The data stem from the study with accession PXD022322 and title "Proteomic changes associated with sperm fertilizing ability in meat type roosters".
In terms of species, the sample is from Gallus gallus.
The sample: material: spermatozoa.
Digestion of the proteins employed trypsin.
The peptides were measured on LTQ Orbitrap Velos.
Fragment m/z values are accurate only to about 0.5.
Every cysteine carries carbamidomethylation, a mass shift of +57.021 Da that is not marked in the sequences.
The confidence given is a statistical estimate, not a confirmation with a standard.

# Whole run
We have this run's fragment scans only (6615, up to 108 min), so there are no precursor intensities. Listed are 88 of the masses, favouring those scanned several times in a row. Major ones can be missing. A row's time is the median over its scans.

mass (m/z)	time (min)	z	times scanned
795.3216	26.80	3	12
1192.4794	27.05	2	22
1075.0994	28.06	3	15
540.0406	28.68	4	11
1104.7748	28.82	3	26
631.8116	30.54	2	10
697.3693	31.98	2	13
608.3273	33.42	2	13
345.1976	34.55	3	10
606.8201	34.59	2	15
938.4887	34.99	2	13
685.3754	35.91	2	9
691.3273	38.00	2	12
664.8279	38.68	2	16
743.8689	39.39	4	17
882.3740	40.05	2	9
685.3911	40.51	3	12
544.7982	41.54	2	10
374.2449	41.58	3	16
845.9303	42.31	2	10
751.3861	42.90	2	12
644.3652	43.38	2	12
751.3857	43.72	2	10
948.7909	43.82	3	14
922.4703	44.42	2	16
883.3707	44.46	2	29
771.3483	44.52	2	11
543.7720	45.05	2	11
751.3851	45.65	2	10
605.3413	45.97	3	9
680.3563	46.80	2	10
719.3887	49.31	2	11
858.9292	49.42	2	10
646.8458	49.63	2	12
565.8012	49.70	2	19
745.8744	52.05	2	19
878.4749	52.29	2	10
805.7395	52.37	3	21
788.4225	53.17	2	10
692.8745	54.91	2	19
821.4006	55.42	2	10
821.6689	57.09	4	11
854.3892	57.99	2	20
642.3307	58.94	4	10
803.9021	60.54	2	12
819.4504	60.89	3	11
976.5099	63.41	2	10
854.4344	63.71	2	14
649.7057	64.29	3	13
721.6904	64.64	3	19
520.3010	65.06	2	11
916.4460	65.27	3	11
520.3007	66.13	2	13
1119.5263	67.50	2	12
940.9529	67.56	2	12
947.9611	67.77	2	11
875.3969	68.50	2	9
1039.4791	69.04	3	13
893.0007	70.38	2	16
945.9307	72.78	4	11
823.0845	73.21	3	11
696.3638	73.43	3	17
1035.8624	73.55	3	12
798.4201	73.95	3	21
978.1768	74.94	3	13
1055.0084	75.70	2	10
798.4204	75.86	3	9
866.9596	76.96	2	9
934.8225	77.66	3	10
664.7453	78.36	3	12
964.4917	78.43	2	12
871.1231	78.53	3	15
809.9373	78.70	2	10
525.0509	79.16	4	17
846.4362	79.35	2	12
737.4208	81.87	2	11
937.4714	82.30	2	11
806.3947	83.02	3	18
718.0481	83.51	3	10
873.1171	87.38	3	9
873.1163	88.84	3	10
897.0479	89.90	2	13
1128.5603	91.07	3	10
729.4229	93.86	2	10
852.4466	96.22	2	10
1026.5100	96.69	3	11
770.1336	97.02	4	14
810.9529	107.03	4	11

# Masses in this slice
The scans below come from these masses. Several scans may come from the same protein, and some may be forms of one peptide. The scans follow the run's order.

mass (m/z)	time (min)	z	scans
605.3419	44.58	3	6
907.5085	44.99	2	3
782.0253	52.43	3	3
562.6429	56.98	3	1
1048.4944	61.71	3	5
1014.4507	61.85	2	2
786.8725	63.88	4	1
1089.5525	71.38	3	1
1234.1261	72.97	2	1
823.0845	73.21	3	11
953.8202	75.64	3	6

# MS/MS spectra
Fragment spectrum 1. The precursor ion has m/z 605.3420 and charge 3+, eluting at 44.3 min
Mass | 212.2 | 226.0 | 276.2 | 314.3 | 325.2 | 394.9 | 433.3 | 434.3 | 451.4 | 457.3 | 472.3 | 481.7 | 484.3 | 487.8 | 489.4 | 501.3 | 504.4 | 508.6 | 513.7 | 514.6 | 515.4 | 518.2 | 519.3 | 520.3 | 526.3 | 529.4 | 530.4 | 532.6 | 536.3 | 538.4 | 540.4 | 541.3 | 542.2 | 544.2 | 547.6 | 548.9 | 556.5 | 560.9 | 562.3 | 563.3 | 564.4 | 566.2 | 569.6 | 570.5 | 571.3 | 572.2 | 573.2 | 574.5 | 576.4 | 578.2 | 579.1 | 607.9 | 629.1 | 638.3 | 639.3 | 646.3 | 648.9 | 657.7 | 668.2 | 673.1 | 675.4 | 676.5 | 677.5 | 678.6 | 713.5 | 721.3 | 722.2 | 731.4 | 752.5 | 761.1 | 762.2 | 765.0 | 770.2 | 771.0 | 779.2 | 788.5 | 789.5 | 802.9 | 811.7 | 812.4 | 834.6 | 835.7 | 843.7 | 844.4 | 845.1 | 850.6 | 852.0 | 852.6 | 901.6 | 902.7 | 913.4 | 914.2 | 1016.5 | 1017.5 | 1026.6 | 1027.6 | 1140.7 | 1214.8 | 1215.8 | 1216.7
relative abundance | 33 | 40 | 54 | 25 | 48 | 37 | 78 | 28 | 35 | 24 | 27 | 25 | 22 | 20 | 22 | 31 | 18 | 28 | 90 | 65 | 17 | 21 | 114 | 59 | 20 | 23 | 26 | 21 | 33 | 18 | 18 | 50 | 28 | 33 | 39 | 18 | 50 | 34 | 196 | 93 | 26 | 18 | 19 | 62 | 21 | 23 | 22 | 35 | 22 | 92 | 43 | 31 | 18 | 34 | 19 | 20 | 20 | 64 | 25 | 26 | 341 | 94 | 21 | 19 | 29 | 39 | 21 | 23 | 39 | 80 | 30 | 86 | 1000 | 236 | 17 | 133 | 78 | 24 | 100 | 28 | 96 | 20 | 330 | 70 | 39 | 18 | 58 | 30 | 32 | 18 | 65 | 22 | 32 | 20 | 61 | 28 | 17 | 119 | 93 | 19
Marked peaks: 276.2 is b2 | 433.3 is y4 | 434.3 is y4+i | 451.4 is y8(2+) | 457.3 is b8(2+) | 501.3 is b4 | 513.7 is b9(2+) or y14(3+) | 562.3 is y5 | 563.3 is y5+i | 607.9 is y11(2+) | 675.4 is y6 | 676.5 is y6+i | 761.1 is y14-H2O(2+) | 770.2 is y14(2+) | 788.5 is y7 | 789.5 is y7+i | 834.6 is b15(2+) or y15-H2O(2+) | 843.7 is y15(2+) | 901.6 is y8 | 902.7 is y8+i | 913.4 is b8 | 914.2 is b8+i | 1016.5 is y9 | 1017.5 is y9+i | 1026.6 is b9 | 1027.6 is b9+i | 1214.8 is y11 | 1215.8 is y11+i
Top hit: KM(ox)PQVPTDLLLETGKK (0.99)
From: Albumin (ALB, P19121)

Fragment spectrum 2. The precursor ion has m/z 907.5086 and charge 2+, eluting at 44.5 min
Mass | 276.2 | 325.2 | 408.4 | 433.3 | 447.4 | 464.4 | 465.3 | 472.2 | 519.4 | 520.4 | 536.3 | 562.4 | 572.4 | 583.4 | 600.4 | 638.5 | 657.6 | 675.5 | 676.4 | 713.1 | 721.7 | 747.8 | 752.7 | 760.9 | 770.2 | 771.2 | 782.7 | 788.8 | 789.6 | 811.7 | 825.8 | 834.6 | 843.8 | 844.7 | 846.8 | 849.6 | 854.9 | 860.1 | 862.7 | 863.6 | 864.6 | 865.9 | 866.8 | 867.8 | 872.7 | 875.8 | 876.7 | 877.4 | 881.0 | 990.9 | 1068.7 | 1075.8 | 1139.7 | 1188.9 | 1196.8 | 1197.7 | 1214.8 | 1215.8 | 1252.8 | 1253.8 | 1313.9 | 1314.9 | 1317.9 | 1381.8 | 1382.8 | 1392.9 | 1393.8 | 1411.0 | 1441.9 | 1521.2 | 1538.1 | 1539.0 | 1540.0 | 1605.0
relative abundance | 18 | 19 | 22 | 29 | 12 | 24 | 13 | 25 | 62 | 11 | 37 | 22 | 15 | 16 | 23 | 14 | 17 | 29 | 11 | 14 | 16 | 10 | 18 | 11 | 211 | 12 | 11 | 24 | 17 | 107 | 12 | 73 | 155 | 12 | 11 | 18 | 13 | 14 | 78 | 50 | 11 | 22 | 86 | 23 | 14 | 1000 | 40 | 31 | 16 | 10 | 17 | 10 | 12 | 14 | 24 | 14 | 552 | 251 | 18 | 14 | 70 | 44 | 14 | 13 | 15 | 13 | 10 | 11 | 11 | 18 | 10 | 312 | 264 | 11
The same neutral mass as scan 1, in a different charge state and at about the same time. The peaks in common include scan 1's y4, y5, y6, y7, y11, y14(2+) and y15(2+).
Marked peaks: 433.3 is y4 | 562.4 is y5 | 600.4 is b5 | 675.5 is y6 | 676.4 is y6+i | 770.2 is y14(2+) | 788.8 is y7 | 843.8 is y15(2+) | 1196.8 is y11-H2O | 1197.7 is y11-H2O+i | 1214.8 is y11 | 1215.8 is y11+i | 1313.9 is y12 | 1314.9 is y12+i | 1539.0 is y14
Top hit: KM(ox)PQVPTDLLLETGKK (0.99)
From: Albumin (ALB, P19121)

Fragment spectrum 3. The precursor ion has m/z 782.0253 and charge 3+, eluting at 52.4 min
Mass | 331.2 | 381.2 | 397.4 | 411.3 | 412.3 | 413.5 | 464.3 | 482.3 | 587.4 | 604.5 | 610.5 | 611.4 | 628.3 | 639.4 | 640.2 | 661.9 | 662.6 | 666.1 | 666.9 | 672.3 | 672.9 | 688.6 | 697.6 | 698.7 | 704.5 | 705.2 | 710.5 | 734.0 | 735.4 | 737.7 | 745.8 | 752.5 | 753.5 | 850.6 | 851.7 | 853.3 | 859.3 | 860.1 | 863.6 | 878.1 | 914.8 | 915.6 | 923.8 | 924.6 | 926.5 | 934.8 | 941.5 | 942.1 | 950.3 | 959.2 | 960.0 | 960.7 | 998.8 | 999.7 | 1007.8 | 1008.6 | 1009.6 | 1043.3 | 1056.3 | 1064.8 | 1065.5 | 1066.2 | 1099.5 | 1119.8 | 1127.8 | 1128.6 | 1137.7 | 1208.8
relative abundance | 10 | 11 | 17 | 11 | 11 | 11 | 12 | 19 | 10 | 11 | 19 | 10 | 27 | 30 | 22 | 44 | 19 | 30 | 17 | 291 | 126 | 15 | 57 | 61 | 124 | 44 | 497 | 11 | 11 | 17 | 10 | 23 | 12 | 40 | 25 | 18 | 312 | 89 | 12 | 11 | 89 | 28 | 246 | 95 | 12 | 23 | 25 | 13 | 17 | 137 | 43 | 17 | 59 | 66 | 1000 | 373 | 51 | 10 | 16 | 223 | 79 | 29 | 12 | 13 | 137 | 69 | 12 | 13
Marked peaks: 628.3 is b6 | 639.4 is y5 | 661.9 is y11(2+) | 672.3 is y17(3+) | 697.6 is y12(2+) | 710.5 is y18(3+) | 752.5 is y6 | 753.5 is y6+i | 859.3 is y14(2+) | 914.8 is y15-H2O(2+) or y15-NH3(2+) | 923.8 is y15(2+) | 959.2 is y16(2+) | 1007.8 is y17(2+) | 1064.8 is y18(2+)
Top hit: TDNPAECYANAQEQLNQHIK (0.99)
From: Albumin (ALB, P19121)

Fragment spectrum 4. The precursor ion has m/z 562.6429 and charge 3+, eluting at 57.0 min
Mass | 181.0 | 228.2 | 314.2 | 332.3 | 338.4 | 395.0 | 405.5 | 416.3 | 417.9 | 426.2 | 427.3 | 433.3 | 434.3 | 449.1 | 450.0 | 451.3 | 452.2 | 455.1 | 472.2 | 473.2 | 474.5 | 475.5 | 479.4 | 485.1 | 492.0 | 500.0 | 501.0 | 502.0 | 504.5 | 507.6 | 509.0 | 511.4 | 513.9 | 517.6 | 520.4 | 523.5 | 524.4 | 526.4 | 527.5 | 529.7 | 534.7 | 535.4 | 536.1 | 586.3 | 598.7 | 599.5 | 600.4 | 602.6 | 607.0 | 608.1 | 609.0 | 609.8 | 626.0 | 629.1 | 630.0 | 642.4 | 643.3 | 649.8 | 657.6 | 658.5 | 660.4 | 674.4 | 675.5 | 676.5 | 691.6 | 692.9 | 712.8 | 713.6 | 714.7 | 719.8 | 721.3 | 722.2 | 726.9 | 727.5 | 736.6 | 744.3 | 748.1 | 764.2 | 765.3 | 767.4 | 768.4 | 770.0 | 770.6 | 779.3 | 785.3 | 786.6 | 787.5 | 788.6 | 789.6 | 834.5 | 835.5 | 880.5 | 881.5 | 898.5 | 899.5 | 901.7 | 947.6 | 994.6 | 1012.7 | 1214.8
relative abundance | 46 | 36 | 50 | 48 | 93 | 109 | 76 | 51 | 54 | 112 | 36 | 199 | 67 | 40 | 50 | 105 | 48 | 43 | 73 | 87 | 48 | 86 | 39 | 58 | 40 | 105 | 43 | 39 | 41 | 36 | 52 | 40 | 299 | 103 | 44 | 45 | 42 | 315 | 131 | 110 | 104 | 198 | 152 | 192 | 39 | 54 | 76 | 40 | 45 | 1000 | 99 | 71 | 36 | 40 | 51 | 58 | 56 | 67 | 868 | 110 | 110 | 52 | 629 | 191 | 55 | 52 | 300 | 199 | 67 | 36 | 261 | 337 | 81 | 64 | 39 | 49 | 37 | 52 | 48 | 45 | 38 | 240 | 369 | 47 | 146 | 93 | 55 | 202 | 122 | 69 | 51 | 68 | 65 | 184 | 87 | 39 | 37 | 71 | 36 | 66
Against scan 2, this peptide measures about 128.10 Da lighter. Shared peaks include scan 2's y4, y6, y7, y11 and y14(2+). Shifted by that mass: that scan's b5 to 472.2 (b4 here).
Marked peaks: 332.3 is y3 | 338.4 is y6(2+) | 395.0 is y7(2+) | 416.3 is y4-NH3 | 433.3 is y4 | 434.3 is y4+i | 451.3 is y8(2+) | 472.2 is b4 | 500.0 is y9-H2O(2+) | 509.0 is y9(2+) | 513.9 is y14(3+) | 608.1 is y11(2+) | 657.6 is y12(2+) | 675.5 is y6 | 676.5 is y6+i | 721.3 is y13(2+) | 767.4 is b7-H2O | 770.0 is y14(2+) | 770.6 is b14(2+) | 785.3 is b7 | 788.6 is y7 | 789.6 is y7+i | 880.5 is b8-H2O | 898.5 is b8 | 899.5 is b8+i | 901.7 is y8 | 1214.8 is y11
Top hit: M(ox)PQVPTDLLLETGKK (0.99)
From: Albumin (ALB, P19121)

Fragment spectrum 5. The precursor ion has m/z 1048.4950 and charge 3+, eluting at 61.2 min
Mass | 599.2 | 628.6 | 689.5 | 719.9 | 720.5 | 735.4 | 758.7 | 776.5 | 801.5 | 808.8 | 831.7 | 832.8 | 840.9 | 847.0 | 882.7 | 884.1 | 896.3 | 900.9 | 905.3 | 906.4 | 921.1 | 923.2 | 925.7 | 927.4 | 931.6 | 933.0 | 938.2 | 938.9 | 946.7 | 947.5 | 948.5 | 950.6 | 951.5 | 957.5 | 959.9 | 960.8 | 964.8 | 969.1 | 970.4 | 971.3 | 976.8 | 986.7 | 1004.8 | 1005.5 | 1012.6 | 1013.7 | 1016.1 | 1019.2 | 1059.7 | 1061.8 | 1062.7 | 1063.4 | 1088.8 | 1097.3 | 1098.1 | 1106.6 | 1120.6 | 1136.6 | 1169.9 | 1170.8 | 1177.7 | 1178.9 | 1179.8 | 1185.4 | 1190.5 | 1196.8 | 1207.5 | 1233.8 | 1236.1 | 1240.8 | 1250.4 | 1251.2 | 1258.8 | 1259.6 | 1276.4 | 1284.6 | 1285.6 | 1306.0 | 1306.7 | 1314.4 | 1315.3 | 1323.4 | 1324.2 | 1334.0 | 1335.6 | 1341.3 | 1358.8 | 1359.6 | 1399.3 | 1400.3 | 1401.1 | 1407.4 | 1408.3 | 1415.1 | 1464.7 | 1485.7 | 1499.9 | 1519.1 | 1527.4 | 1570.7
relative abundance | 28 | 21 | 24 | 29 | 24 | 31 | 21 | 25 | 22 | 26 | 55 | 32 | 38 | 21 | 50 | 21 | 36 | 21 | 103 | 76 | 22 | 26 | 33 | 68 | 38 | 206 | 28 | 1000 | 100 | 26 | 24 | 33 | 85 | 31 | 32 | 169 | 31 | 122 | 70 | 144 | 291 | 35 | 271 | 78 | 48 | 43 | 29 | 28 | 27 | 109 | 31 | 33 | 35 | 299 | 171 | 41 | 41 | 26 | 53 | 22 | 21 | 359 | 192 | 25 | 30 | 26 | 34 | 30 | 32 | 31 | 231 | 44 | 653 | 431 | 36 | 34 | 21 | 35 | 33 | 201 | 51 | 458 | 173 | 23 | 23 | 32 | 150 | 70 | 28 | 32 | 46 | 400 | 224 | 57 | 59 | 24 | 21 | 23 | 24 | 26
Compared with scan 3, this peptide measures about 799.41 Da heavier. Moved by the same mass, divided by the ion's charge: that scan's y11(2+) to 1061.8 (y18(2+) here), y12(2+) to 1097.3 (y19(2+) here), y14(2+) to 1258.8 (y21(2+) here), y15(2+) to 1323.4 (y22(2+) here), y16(2+) to 1358.8 (y23(2+) here).
Marked peaks: 689.5 is y6 | 905.3 is y15(2+) | 938.9 is y24(3+) | 946.7 is y8 | 947.5 is y8+i | 951.5 is b8 | 969.1 is y16(2+) | 976.8 is y25(3+) | 1004.8 is y17(2+) | 1059.7 is y9 | 1061.8 is y18(2+) | 1097.3 is y19(2+) | 1136.6 is b10 | 1178.9 is y20(2+) | 1196.8 is y10 | 1207.5 is b11 | 1258.8 is y21(2+) | 1314.4 is y22-H2O(2+) | 1323.4 is y22(2+) | 1335.6 is b12 | 1358.8 is y23(2+) | 1407.4 is y24(2+) | 1464.7 is b13
Top hit: TDNPAECYANAQEQLNQHIKETQDVVK (0.99)
From: Albumin (ALB, P19121)

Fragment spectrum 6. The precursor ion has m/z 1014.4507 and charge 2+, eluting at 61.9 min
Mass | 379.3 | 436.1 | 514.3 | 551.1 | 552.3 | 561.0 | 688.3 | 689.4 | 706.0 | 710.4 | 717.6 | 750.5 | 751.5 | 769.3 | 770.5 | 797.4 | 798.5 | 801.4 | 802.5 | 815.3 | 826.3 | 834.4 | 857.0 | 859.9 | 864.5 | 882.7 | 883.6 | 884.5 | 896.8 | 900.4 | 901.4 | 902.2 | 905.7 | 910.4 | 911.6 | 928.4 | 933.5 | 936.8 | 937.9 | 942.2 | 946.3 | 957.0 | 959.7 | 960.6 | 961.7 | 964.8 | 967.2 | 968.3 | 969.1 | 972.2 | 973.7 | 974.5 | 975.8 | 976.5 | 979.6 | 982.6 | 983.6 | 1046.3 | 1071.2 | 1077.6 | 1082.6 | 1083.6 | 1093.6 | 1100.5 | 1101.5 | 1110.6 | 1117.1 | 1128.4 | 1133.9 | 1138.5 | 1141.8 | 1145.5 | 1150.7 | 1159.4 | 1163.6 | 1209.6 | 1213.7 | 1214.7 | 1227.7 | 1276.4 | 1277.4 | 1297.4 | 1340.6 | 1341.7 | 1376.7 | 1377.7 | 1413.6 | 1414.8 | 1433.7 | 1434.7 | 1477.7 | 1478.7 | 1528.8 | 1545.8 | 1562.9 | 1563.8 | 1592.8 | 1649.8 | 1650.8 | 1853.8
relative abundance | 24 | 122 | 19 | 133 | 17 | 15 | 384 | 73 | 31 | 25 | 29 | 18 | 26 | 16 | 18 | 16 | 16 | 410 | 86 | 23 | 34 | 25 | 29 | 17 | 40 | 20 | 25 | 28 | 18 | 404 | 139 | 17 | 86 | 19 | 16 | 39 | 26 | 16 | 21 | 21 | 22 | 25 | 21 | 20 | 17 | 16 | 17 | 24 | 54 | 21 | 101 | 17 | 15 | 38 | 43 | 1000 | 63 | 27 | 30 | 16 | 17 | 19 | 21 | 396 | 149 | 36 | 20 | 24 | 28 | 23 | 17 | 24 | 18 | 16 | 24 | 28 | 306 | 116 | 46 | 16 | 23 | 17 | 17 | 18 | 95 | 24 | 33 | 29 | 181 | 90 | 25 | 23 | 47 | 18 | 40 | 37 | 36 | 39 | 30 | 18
Marked peaks: 379.3 is b3 | 436.1 is y3 | 551.1 is y4 | 552.3 is y4+i | 688.3 is y5 | 689.4 is y5+i | 717.6 is y12(2+) | 801.4 is y6 | 802.5 is y6+i | 815.3 is b7 | 900.4 is y7 | 901.4 is y7+i | 905.7 is y15(2+) | 928.4 is b8 | 1100.5 is y9 | 1101.5 is y9+i | 1110.6 is b10-H2O | 1128.4 is b10 | 1209.6 is b11-H2O | 1213.7 is y10 | 1214.7 is y10+i | 1227.7 is b11 | 1376.7 is y11 | 1377.7 is y11+i | 1433.7 is y12 | 1434.7 is y12+i | 1477.7 is b13 | 1478.7 is b13+i | 1562.9 is y13 | 1563.8 is y13+i | 1592.8 is b14 | 1649.8 is y14 | 1650.8 is y14+i
Top hit: M(ox)ACSEGYLSIVIHDTCR (0.99)
From: Albumin (ALB, P19121)

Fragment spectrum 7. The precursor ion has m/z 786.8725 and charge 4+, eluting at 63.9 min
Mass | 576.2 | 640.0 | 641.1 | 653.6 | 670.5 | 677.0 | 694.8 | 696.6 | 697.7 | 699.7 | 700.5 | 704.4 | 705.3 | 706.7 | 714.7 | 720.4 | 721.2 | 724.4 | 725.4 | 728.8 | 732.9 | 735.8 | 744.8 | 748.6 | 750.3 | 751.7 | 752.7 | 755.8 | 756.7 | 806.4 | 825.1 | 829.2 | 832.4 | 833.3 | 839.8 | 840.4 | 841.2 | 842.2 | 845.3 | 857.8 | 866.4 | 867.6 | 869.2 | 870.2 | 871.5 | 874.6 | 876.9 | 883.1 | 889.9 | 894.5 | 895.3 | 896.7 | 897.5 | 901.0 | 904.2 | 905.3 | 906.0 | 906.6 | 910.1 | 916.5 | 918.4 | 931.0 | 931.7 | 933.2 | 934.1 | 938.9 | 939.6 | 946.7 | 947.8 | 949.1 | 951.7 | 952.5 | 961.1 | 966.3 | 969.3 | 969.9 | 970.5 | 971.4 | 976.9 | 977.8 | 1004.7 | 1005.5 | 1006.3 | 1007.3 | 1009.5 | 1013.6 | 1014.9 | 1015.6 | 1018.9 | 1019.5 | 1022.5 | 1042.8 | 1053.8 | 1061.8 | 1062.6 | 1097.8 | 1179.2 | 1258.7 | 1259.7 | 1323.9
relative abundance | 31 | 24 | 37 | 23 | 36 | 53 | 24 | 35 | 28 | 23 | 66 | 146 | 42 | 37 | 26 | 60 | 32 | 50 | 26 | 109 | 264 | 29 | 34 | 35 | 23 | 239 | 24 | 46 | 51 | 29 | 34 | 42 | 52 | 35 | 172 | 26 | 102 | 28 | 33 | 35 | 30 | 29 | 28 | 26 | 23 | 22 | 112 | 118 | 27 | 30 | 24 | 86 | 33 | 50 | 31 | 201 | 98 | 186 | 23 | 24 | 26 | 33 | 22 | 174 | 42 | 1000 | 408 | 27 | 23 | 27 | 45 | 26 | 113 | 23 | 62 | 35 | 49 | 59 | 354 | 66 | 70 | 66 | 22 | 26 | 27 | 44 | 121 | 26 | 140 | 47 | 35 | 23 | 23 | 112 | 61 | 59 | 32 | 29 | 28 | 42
Marked peaks: 732.9 is b13(2+) | 905.3 is y15(2+) | 938.9 is y24(3+) | 976.9 is y25(3+) | 1014.9 is y26(3+) | 1061.8 is y18(2+)
Top hit: TDNPAECYANAQEQLNQHIKETQDVVK picked at isotope +1 (0.40); else TDNPAECYANAQEQLNQHIKETQ(deam)DVVK (0.10); else TDNPAECYANAQEQLN(deam)QHIKETQDVVK (0.10); else TDNPAECYANAQEQLNQ(deam)HIKETQDVVK (0.10)
From: Albumin (ALB, P19121), if the peptide is right

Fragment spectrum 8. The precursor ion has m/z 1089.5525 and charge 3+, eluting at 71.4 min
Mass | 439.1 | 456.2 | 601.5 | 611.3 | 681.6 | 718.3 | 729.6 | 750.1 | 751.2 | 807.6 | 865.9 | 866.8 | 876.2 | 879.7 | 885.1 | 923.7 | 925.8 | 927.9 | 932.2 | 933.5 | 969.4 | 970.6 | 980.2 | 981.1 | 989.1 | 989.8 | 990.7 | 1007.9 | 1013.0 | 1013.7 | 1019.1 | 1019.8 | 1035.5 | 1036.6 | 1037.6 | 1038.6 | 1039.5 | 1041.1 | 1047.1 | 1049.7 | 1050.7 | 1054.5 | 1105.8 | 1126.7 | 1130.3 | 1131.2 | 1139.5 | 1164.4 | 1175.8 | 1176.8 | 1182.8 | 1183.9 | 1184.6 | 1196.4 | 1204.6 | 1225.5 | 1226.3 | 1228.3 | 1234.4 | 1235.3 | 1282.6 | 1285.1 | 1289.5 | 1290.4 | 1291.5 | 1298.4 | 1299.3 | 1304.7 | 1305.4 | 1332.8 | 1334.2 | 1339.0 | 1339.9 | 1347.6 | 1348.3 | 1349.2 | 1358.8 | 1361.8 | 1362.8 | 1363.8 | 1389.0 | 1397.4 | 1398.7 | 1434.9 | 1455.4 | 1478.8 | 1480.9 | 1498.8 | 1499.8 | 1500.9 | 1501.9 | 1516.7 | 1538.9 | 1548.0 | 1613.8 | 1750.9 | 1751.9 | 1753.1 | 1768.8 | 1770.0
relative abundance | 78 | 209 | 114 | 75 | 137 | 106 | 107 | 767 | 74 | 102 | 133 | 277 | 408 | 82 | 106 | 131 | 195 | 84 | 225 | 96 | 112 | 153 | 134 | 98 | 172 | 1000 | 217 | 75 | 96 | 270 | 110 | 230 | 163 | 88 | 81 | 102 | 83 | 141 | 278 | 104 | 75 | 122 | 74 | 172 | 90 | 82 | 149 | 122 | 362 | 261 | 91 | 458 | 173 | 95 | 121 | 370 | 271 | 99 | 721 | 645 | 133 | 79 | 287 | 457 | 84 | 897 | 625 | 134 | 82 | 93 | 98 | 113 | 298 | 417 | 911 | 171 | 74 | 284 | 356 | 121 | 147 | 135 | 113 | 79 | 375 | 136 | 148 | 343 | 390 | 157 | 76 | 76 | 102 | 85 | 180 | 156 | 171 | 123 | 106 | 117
Marked peaks: 456.2 is b4-H2O | 601.5 is y5 | 681.6 is y12(2+) | 729.6 is y6 | 807.6 is y14(2+) | 876.2 is y15(2+) | 885.1 is b15(2+) | 989.1 is y17(2+) | 989.8 is y8 | 990.7 is y8+i | 1126.7 is y19(2+) | 1139.5 is b20(2+) | 1175.8 is y10 | 1176.8 is y10+i | 1183.9 is y20(2+) | 1234.4 is y21(2+) | 1290.4 is b11 | 1291.5 is b11+i | 1298.4 is y22(2+) | 1304.7 is y11 | 1347.6 is y23(2+) | 1361.8 is y12 | 1397.4 is y24(2+) | 1480.9 is y13-H2O | 1498.8 is y13 | 1499.8 is b13-NH3 | 1500.9 is b13-NH3+i | 1516.7 is b13 | 1613.8 is y14 | 1750.9 is y15 | 1751.9 is y15+i | 1768.8 is b15 | 1770.0 is b15+i
Top hit: ETQDVVKTNCDLLHDHGEADFLKSILIR (0.99)
From: Albumin (ALB, P19121)

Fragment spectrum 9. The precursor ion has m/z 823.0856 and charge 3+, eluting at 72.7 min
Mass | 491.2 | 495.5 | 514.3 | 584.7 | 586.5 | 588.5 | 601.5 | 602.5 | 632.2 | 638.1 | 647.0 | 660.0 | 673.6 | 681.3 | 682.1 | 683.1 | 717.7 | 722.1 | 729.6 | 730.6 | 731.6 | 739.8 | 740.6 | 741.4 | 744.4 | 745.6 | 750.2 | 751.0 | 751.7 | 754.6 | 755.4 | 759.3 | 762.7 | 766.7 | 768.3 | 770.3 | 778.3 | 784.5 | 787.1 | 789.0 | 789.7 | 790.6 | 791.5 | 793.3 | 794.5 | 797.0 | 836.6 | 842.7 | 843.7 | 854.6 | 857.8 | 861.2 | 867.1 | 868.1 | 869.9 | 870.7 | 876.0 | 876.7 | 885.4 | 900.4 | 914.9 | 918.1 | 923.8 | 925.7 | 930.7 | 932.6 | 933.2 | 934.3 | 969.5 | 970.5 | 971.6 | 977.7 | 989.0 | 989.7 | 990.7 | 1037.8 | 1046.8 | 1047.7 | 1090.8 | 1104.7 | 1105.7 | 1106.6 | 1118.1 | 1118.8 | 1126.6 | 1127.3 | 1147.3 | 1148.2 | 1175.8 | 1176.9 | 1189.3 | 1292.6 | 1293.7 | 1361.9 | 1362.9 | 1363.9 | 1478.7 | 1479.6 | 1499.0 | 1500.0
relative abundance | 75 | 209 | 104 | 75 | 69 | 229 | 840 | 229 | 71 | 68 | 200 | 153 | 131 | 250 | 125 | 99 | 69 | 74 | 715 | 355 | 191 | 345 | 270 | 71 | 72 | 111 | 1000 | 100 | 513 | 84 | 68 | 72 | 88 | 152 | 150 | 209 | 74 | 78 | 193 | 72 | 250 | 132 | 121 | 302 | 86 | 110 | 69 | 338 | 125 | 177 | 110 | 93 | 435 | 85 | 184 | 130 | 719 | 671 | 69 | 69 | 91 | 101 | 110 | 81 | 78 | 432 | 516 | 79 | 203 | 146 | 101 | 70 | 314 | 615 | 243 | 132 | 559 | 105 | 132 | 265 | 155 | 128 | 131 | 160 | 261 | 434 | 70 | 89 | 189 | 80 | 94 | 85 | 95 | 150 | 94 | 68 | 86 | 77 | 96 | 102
Compared with scan 8, this peptide measures about 799.40 Da lighter. Shared peaks include scan 8's y6, y8, y10, y12, y13, y15(2+), y17(2+) and y19(2+). Moved by the same mass, divided by the ion's charge: that scan's b11 to 491.2 (b4 here), b15 to 969.5 (b8 here), b20(2+) to 739.8 (b13(2+) here).
Marked peaks: 491.2 is b4 | 495.5 is y8(2+) | 514.3 is y4 | 588.5 is y10(2+) | 601.5 is y5 | 602.5 is y5+i | 647.0 is b11(2+) | 729.6 is y6 | 730.6 is y6+i | 739.8 is b13(2+) | 750.2 is y13(2+) | 751.7 is y19(3+) | 842.7 is y7 | 843.7 is y7+i | 854.6 is b7 | 869.9 is b15(2+) | 876.0 is y15(2+) | 932.6 is y16(2+) | 969.5 is b8 | 970.5 is b8+i | 977.7 is b17(2+) | 989.0 is y17(2+) | 989.7 is y8 | 990.7 is y8+i | 1046.8 is y18(2+) | 1090.8 is b19(2+) | 1104.7 is y9 | 1105.7 is y9+i | 1126.6 is y19(2+) | 1147.3 is b20(2+) | 1175.8 is y10 | 1176.9 is y10+i | 1292.6 is b11 | 1361.9 is y12 | 1362.9 is y12+i | 1478.7 is b13 | 1479.6 is b13+i | 1499.0 is y13 | 1500.0 is y13+i
Top hit: TNCDLLHDHGEADFLKSILIR (0.99)
From: Albumin (ALB, P19121)

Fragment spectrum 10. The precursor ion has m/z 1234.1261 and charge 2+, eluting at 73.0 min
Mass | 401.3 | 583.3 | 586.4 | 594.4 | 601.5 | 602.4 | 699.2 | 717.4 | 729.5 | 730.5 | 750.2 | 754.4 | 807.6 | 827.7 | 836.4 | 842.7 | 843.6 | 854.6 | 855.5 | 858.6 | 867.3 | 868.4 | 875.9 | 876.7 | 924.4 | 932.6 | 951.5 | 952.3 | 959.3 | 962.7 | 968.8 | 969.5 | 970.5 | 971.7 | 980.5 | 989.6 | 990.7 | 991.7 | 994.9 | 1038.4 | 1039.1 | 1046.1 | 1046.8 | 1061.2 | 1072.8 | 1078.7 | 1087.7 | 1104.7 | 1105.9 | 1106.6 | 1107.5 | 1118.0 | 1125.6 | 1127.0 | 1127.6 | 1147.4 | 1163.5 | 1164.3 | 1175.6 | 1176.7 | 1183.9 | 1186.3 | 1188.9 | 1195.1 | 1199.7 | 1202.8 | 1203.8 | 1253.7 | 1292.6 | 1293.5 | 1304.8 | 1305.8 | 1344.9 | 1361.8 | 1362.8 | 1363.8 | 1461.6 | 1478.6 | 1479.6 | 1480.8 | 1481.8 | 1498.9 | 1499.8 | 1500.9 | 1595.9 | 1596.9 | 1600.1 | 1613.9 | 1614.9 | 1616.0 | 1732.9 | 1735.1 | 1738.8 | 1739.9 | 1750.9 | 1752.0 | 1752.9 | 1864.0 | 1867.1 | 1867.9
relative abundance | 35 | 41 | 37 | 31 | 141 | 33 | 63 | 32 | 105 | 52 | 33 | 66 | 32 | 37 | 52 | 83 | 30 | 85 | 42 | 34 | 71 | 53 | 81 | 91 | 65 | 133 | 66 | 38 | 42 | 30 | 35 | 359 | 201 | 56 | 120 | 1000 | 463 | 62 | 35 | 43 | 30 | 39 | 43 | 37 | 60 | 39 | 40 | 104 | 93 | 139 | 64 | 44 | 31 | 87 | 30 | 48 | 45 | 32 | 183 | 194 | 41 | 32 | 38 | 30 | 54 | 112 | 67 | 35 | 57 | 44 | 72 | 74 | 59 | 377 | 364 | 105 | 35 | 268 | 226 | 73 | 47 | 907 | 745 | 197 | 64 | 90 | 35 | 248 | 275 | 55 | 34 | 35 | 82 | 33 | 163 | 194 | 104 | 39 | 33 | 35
The same neutral mass as scan 9, at another charge and at about the same time. Shared peaks include scan 9's y7, y9, y10, y12, y13, y15(2+), y16(2+) and y19(2+).
Marked peaks: 401.3 is y3 | 586.4 is b5-H2O | 601.5 is y5 | 602.4 is y5+i | 717.4 is b6 | 729.5 is y6 | 730.5 is y6+i | 807.6 is y14(2+) | 836.4 is b7-H2O | 842.7 is y7 | 843.6 is y7+i | 854.6 is b7 | 855.5 is b7+i | 875.9 is y15(2+) | 932.6 is y16(2+) | 951.5 is b8-H2O | 969.5 is b8 | 970.5 is b8+i | 1087.7 is y9-NH3 | 1104.7 is y9 | 1106.6 is b9 | 1107.5 is b9+i | 1127.0 is y19(2+) | 1163.5 is b10 | 1175.6 is y10 | 1292.6 is b11 | 1293.5 is b11+i | 1304.8 is y11 | 1344.9 is y12-NH3 | 1361.8 is y12 | 1362.8 is y12+i | 1461.6 is b13-NH3 | 1478.6 is b13 | 1479.6 is b13+i | 1498.9 is y13 | 1499.8 is y13+i | 1595.9 is y14-H2O | 1596.9 is y14-NH3 | 1613.9 is y14 | 1614.9 is y14+i | 1732.9 is y15-H2O | 1738.8 is b15 | 1739.9 is b15+i | 1750.9 is y15 | 1752.0 is y15+i | 1864.0 is y16
Top hit: TNCDLLHDHGEADFLKSILIR (0.99)
From: Albumin (ALB, P19121)

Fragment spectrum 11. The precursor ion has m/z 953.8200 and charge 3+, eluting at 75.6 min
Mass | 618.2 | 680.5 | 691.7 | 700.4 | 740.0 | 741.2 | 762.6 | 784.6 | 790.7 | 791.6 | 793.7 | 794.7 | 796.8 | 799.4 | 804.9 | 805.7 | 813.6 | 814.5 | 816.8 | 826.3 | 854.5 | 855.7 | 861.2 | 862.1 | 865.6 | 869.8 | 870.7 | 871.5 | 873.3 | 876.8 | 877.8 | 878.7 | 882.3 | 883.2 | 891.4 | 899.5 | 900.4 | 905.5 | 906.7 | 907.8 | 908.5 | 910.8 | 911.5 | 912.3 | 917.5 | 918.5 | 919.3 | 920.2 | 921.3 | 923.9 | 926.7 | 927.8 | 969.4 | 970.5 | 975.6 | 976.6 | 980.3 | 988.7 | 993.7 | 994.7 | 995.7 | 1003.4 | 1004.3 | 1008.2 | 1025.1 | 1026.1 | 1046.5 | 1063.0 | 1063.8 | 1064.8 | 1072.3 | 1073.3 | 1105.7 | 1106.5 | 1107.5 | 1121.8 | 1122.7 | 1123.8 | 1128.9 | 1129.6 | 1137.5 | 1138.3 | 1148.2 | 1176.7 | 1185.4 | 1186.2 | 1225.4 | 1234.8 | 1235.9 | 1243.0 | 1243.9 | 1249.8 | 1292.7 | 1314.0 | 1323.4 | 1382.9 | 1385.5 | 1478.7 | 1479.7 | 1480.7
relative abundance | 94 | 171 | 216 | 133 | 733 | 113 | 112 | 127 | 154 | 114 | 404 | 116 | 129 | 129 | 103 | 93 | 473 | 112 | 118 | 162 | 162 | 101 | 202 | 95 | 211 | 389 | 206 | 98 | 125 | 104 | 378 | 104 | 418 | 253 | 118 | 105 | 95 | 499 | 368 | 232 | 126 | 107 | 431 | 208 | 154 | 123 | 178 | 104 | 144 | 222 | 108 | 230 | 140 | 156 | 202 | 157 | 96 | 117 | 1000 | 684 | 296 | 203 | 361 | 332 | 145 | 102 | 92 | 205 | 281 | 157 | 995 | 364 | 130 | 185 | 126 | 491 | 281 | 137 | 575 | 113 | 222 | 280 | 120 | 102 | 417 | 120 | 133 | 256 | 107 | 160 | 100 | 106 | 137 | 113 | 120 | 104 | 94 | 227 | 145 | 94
Relative to scan 10, this peptide measures about 392.20 Da heavier. The peaks in common include scan 10's b7, b8, b9, b11 and b13. Shifted by that mass, divided by the ion's charge: that scan's y3 to 793.7 (y6 here), y5 to 993.7 (y8 here), y6 to 1121.8 (y9 here), y7 to 1234.8 (y10 here), y15(2+) to 1072.3 (y18(2+) here).
Marked peaks: 680.5 is y5 | 740.0 is b13(2+) | 793.7 is y6 | 794.7 is y6+i | 813.6 is b14(2+) | 854.5 is b7 | 869.8 is b15(2+) | 877.8 is y15(2+) | 882.3 is y22(3+) | 905.5 is b23(3+) | 969.4 is b8 | 993.7 is y8 | 994.7 is y8+i | 1072.3 is y18(2+) | 1106.5 is b9 | 1107.5 is b9+i | 1121.8 is y9 | 1122.7 is y9+i | 1128.9 is y19(2+) | 1185.4 is y20(2+) | 1225.4 is b21(2+) | 1234.8 is y10 | 1235.9 is y10+i | 1243.0 is y21(2+) | 1292.7 is b11 | 1478.7 is b13 | 1479.7 is b13+i
Top hit: TNCDLLHDHGEADFLKSILIRYTK (0.99)
From: Albumin (ALB, P19121)

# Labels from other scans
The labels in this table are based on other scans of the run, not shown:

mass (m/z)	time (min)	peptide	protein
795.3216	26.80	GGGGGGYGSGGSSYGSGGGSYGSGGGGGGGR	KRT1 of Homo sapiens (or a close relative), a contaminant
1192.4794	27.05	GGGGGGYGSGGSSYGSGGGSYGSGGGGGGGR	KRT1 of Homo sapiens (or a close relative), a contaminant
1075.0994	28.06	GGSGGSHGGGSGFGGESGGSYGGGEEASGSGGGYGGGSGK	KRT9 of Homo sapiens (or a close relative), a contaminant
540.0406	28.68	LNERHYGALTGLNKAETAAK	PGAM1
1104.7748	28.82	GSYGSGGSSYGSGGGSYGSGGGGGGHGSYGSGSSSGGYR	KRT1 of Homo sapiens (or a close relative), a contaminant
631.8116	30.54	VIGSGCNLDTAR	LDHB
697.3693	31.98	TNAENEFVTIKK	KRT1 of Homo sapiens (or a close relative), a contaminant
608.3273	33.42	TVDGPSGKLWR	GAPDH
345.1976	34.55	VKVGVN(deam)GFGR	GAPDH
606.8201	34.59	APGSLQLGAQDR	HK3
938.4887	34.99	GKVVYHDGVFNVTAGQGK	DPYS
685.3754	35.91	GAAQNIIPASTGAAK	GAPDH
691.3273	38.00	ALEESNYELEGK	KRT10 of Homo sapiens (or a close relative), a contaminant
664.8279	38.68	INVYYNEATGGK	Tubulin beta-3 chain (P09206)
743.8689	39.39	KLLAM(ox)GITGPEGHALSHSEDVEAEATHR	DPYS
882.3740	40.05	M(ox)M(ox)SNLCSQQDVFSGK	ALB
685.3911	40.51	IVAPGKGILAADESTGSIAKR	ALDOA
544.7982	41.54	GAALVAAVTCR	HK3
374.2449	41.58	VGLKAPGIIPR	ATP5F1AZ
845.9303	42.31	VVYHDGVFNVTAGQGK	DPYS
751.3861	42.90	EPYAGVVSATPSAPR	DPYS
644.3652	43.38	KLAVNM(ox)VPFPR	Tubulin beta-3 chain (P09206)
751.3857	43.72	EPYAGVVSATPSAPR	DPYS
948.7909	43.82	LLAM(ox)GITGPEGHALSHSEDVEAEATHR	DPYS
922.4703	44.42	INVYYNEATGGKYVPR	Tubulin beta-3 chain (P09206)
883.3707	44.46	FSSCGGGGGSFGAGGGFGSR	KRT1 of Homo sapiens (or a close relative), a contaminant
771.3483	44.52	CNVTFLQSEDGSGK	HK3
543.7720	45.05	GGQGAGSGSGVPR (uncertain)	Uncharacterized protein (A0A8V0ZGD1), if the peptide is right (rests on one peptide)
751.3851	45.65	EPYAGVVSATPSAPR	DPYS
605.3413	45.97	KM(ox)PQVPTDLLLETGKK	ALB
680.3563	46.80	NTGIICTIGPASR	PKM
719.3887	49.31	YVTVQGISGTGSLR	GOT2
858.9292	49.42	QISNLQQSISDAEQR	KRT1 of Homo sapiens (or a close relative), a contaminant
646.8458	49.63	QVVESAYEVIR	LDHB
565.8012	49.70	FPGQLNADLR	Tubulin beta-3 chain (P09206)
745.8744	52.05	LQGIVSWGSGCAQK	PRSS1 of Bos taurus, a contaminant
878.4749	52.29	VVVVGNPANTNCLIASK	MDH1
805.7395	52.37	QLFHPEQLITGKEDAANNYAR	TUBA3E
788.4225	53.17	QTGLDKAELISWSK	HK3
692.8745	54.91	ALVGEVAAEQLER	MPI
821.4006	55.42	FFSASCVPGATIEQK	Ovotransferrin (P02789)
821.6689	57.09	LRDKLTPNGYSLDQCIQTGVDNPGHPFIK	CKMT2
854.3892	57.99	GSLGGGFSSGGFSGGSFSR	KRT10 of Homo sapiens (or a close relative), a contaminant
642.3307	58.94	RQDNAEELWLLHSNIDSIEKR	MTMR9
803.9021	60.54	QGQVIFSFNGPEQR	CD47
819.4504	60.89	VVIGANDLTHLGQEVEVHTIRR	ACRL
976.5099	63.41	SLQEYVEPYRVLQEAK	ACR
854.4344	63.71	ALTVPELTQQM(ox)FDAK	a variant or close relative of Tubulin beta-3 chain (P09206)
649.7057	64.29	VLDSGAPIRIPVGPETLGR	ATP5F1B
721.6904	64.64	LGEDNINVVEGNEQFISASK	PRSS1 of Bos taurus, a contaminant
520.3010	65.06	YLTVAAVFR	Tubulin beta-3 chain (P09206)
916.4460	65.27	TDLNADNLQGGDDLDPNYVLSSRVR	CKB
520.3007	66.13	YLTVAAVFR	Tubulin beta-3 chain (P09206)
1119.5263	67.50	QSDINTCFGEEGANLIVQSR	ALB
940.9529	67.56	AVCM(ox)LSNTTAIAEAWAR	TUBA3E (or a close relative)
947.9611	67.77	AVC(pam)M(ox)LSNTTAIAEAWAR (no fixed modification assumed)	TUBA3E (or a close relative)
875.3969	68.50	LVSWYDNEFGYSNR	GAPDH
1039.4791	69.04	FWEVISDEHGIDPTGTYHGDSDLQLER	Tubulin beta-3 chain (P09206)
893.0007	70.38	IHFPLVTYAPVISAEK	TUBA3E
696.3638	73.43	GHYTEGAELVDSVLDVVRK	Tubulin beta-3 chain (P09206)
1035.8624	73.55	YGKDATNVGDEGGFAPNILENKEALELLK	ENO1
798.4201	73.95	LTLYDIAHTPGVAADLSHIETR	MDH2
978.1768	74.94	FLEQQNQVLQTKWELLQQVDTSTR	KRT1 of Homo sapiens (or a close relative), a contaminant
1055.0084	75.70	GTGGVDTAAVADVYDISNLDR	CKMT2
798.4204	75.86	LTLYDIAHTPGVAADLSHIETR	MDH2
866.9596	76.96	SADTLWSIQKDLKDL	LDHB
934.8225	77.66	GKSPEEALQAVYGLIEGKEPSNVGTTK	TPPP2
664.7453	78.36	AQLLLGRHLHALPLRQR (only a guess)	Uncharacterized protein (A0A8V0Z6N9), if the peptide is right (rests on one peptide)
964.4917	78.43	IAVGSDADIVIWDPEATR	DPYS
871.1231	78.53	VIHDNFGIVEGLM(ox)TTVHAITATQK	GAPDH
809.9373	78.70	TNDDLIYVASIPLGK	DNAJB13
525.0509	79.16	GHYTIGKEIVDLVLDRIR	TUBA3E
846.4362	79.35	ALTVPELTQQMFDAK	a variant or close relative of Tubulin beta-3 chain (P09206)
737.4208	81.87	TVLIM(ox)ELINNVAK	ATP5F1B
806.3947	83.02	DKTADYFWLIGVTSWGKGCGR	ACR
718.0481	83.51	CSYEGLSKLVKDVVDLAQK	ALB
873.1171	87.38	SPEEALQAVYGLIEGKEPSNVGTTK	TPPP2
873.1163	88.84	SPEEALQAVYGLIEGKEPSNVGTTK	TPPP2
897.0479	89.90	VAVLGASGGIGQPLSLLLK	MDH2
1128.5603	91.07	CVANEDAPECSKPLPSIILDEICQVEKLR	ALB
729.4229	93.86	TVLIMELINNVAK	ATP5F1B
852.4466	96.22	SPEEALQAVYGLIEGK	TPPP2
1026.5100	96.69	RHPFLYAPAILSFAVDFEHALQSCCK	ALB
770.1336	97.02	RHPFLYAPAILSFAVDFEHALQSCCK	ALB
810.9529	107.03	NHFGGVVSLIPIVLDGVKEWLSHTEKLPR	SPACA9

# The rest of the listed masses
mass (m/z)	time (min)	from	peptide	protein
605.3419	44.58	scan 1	KM(ox)PQVPTDLLLETGKK	ALB
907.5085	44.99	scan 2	KM(ox)PQVPTDLLLETGKK	ALB
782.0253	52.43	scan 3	TDNPAECYANAQEQLNQHIK	ALB
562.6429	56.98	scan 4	M(ox)PQVPTDLLLETGKK	ALB
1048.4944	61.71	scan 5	TDNPAECYANAQEQLNQHIKETQDVVK	ALB
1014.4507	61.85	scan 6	M(ox)ACSEGYLSIVIHDTCR	ALB
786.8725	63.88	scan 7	TDNPAECYANAQEQLNQHIKETQDVVK picked at isotope +1 (only a guess)	ALB, if the peptide is right
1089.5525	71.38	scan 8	ETQDVVKTNCDLLHDHGEADFLKSILIR	ALB
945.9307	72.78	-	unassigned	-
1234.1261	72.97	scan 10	TNCDLLHDHGEADFLKSILIR	ALB
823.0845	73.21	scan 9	TNCDLLHDHGEADFLKSILIR	ALB
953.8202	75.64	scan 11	TNCDLLHDHGEADFLKSILIRYTK	ALB
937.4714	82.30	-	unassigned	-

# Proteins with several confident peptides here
- Scans 1, 2, 3, 4, 5, 6, 8, 9, 10 and 11: 8 peptides of Albumin (ALB, P19121). These scans cover residues 391-457 and 474-490 of its 615 residues. Scan 7 may belong here too.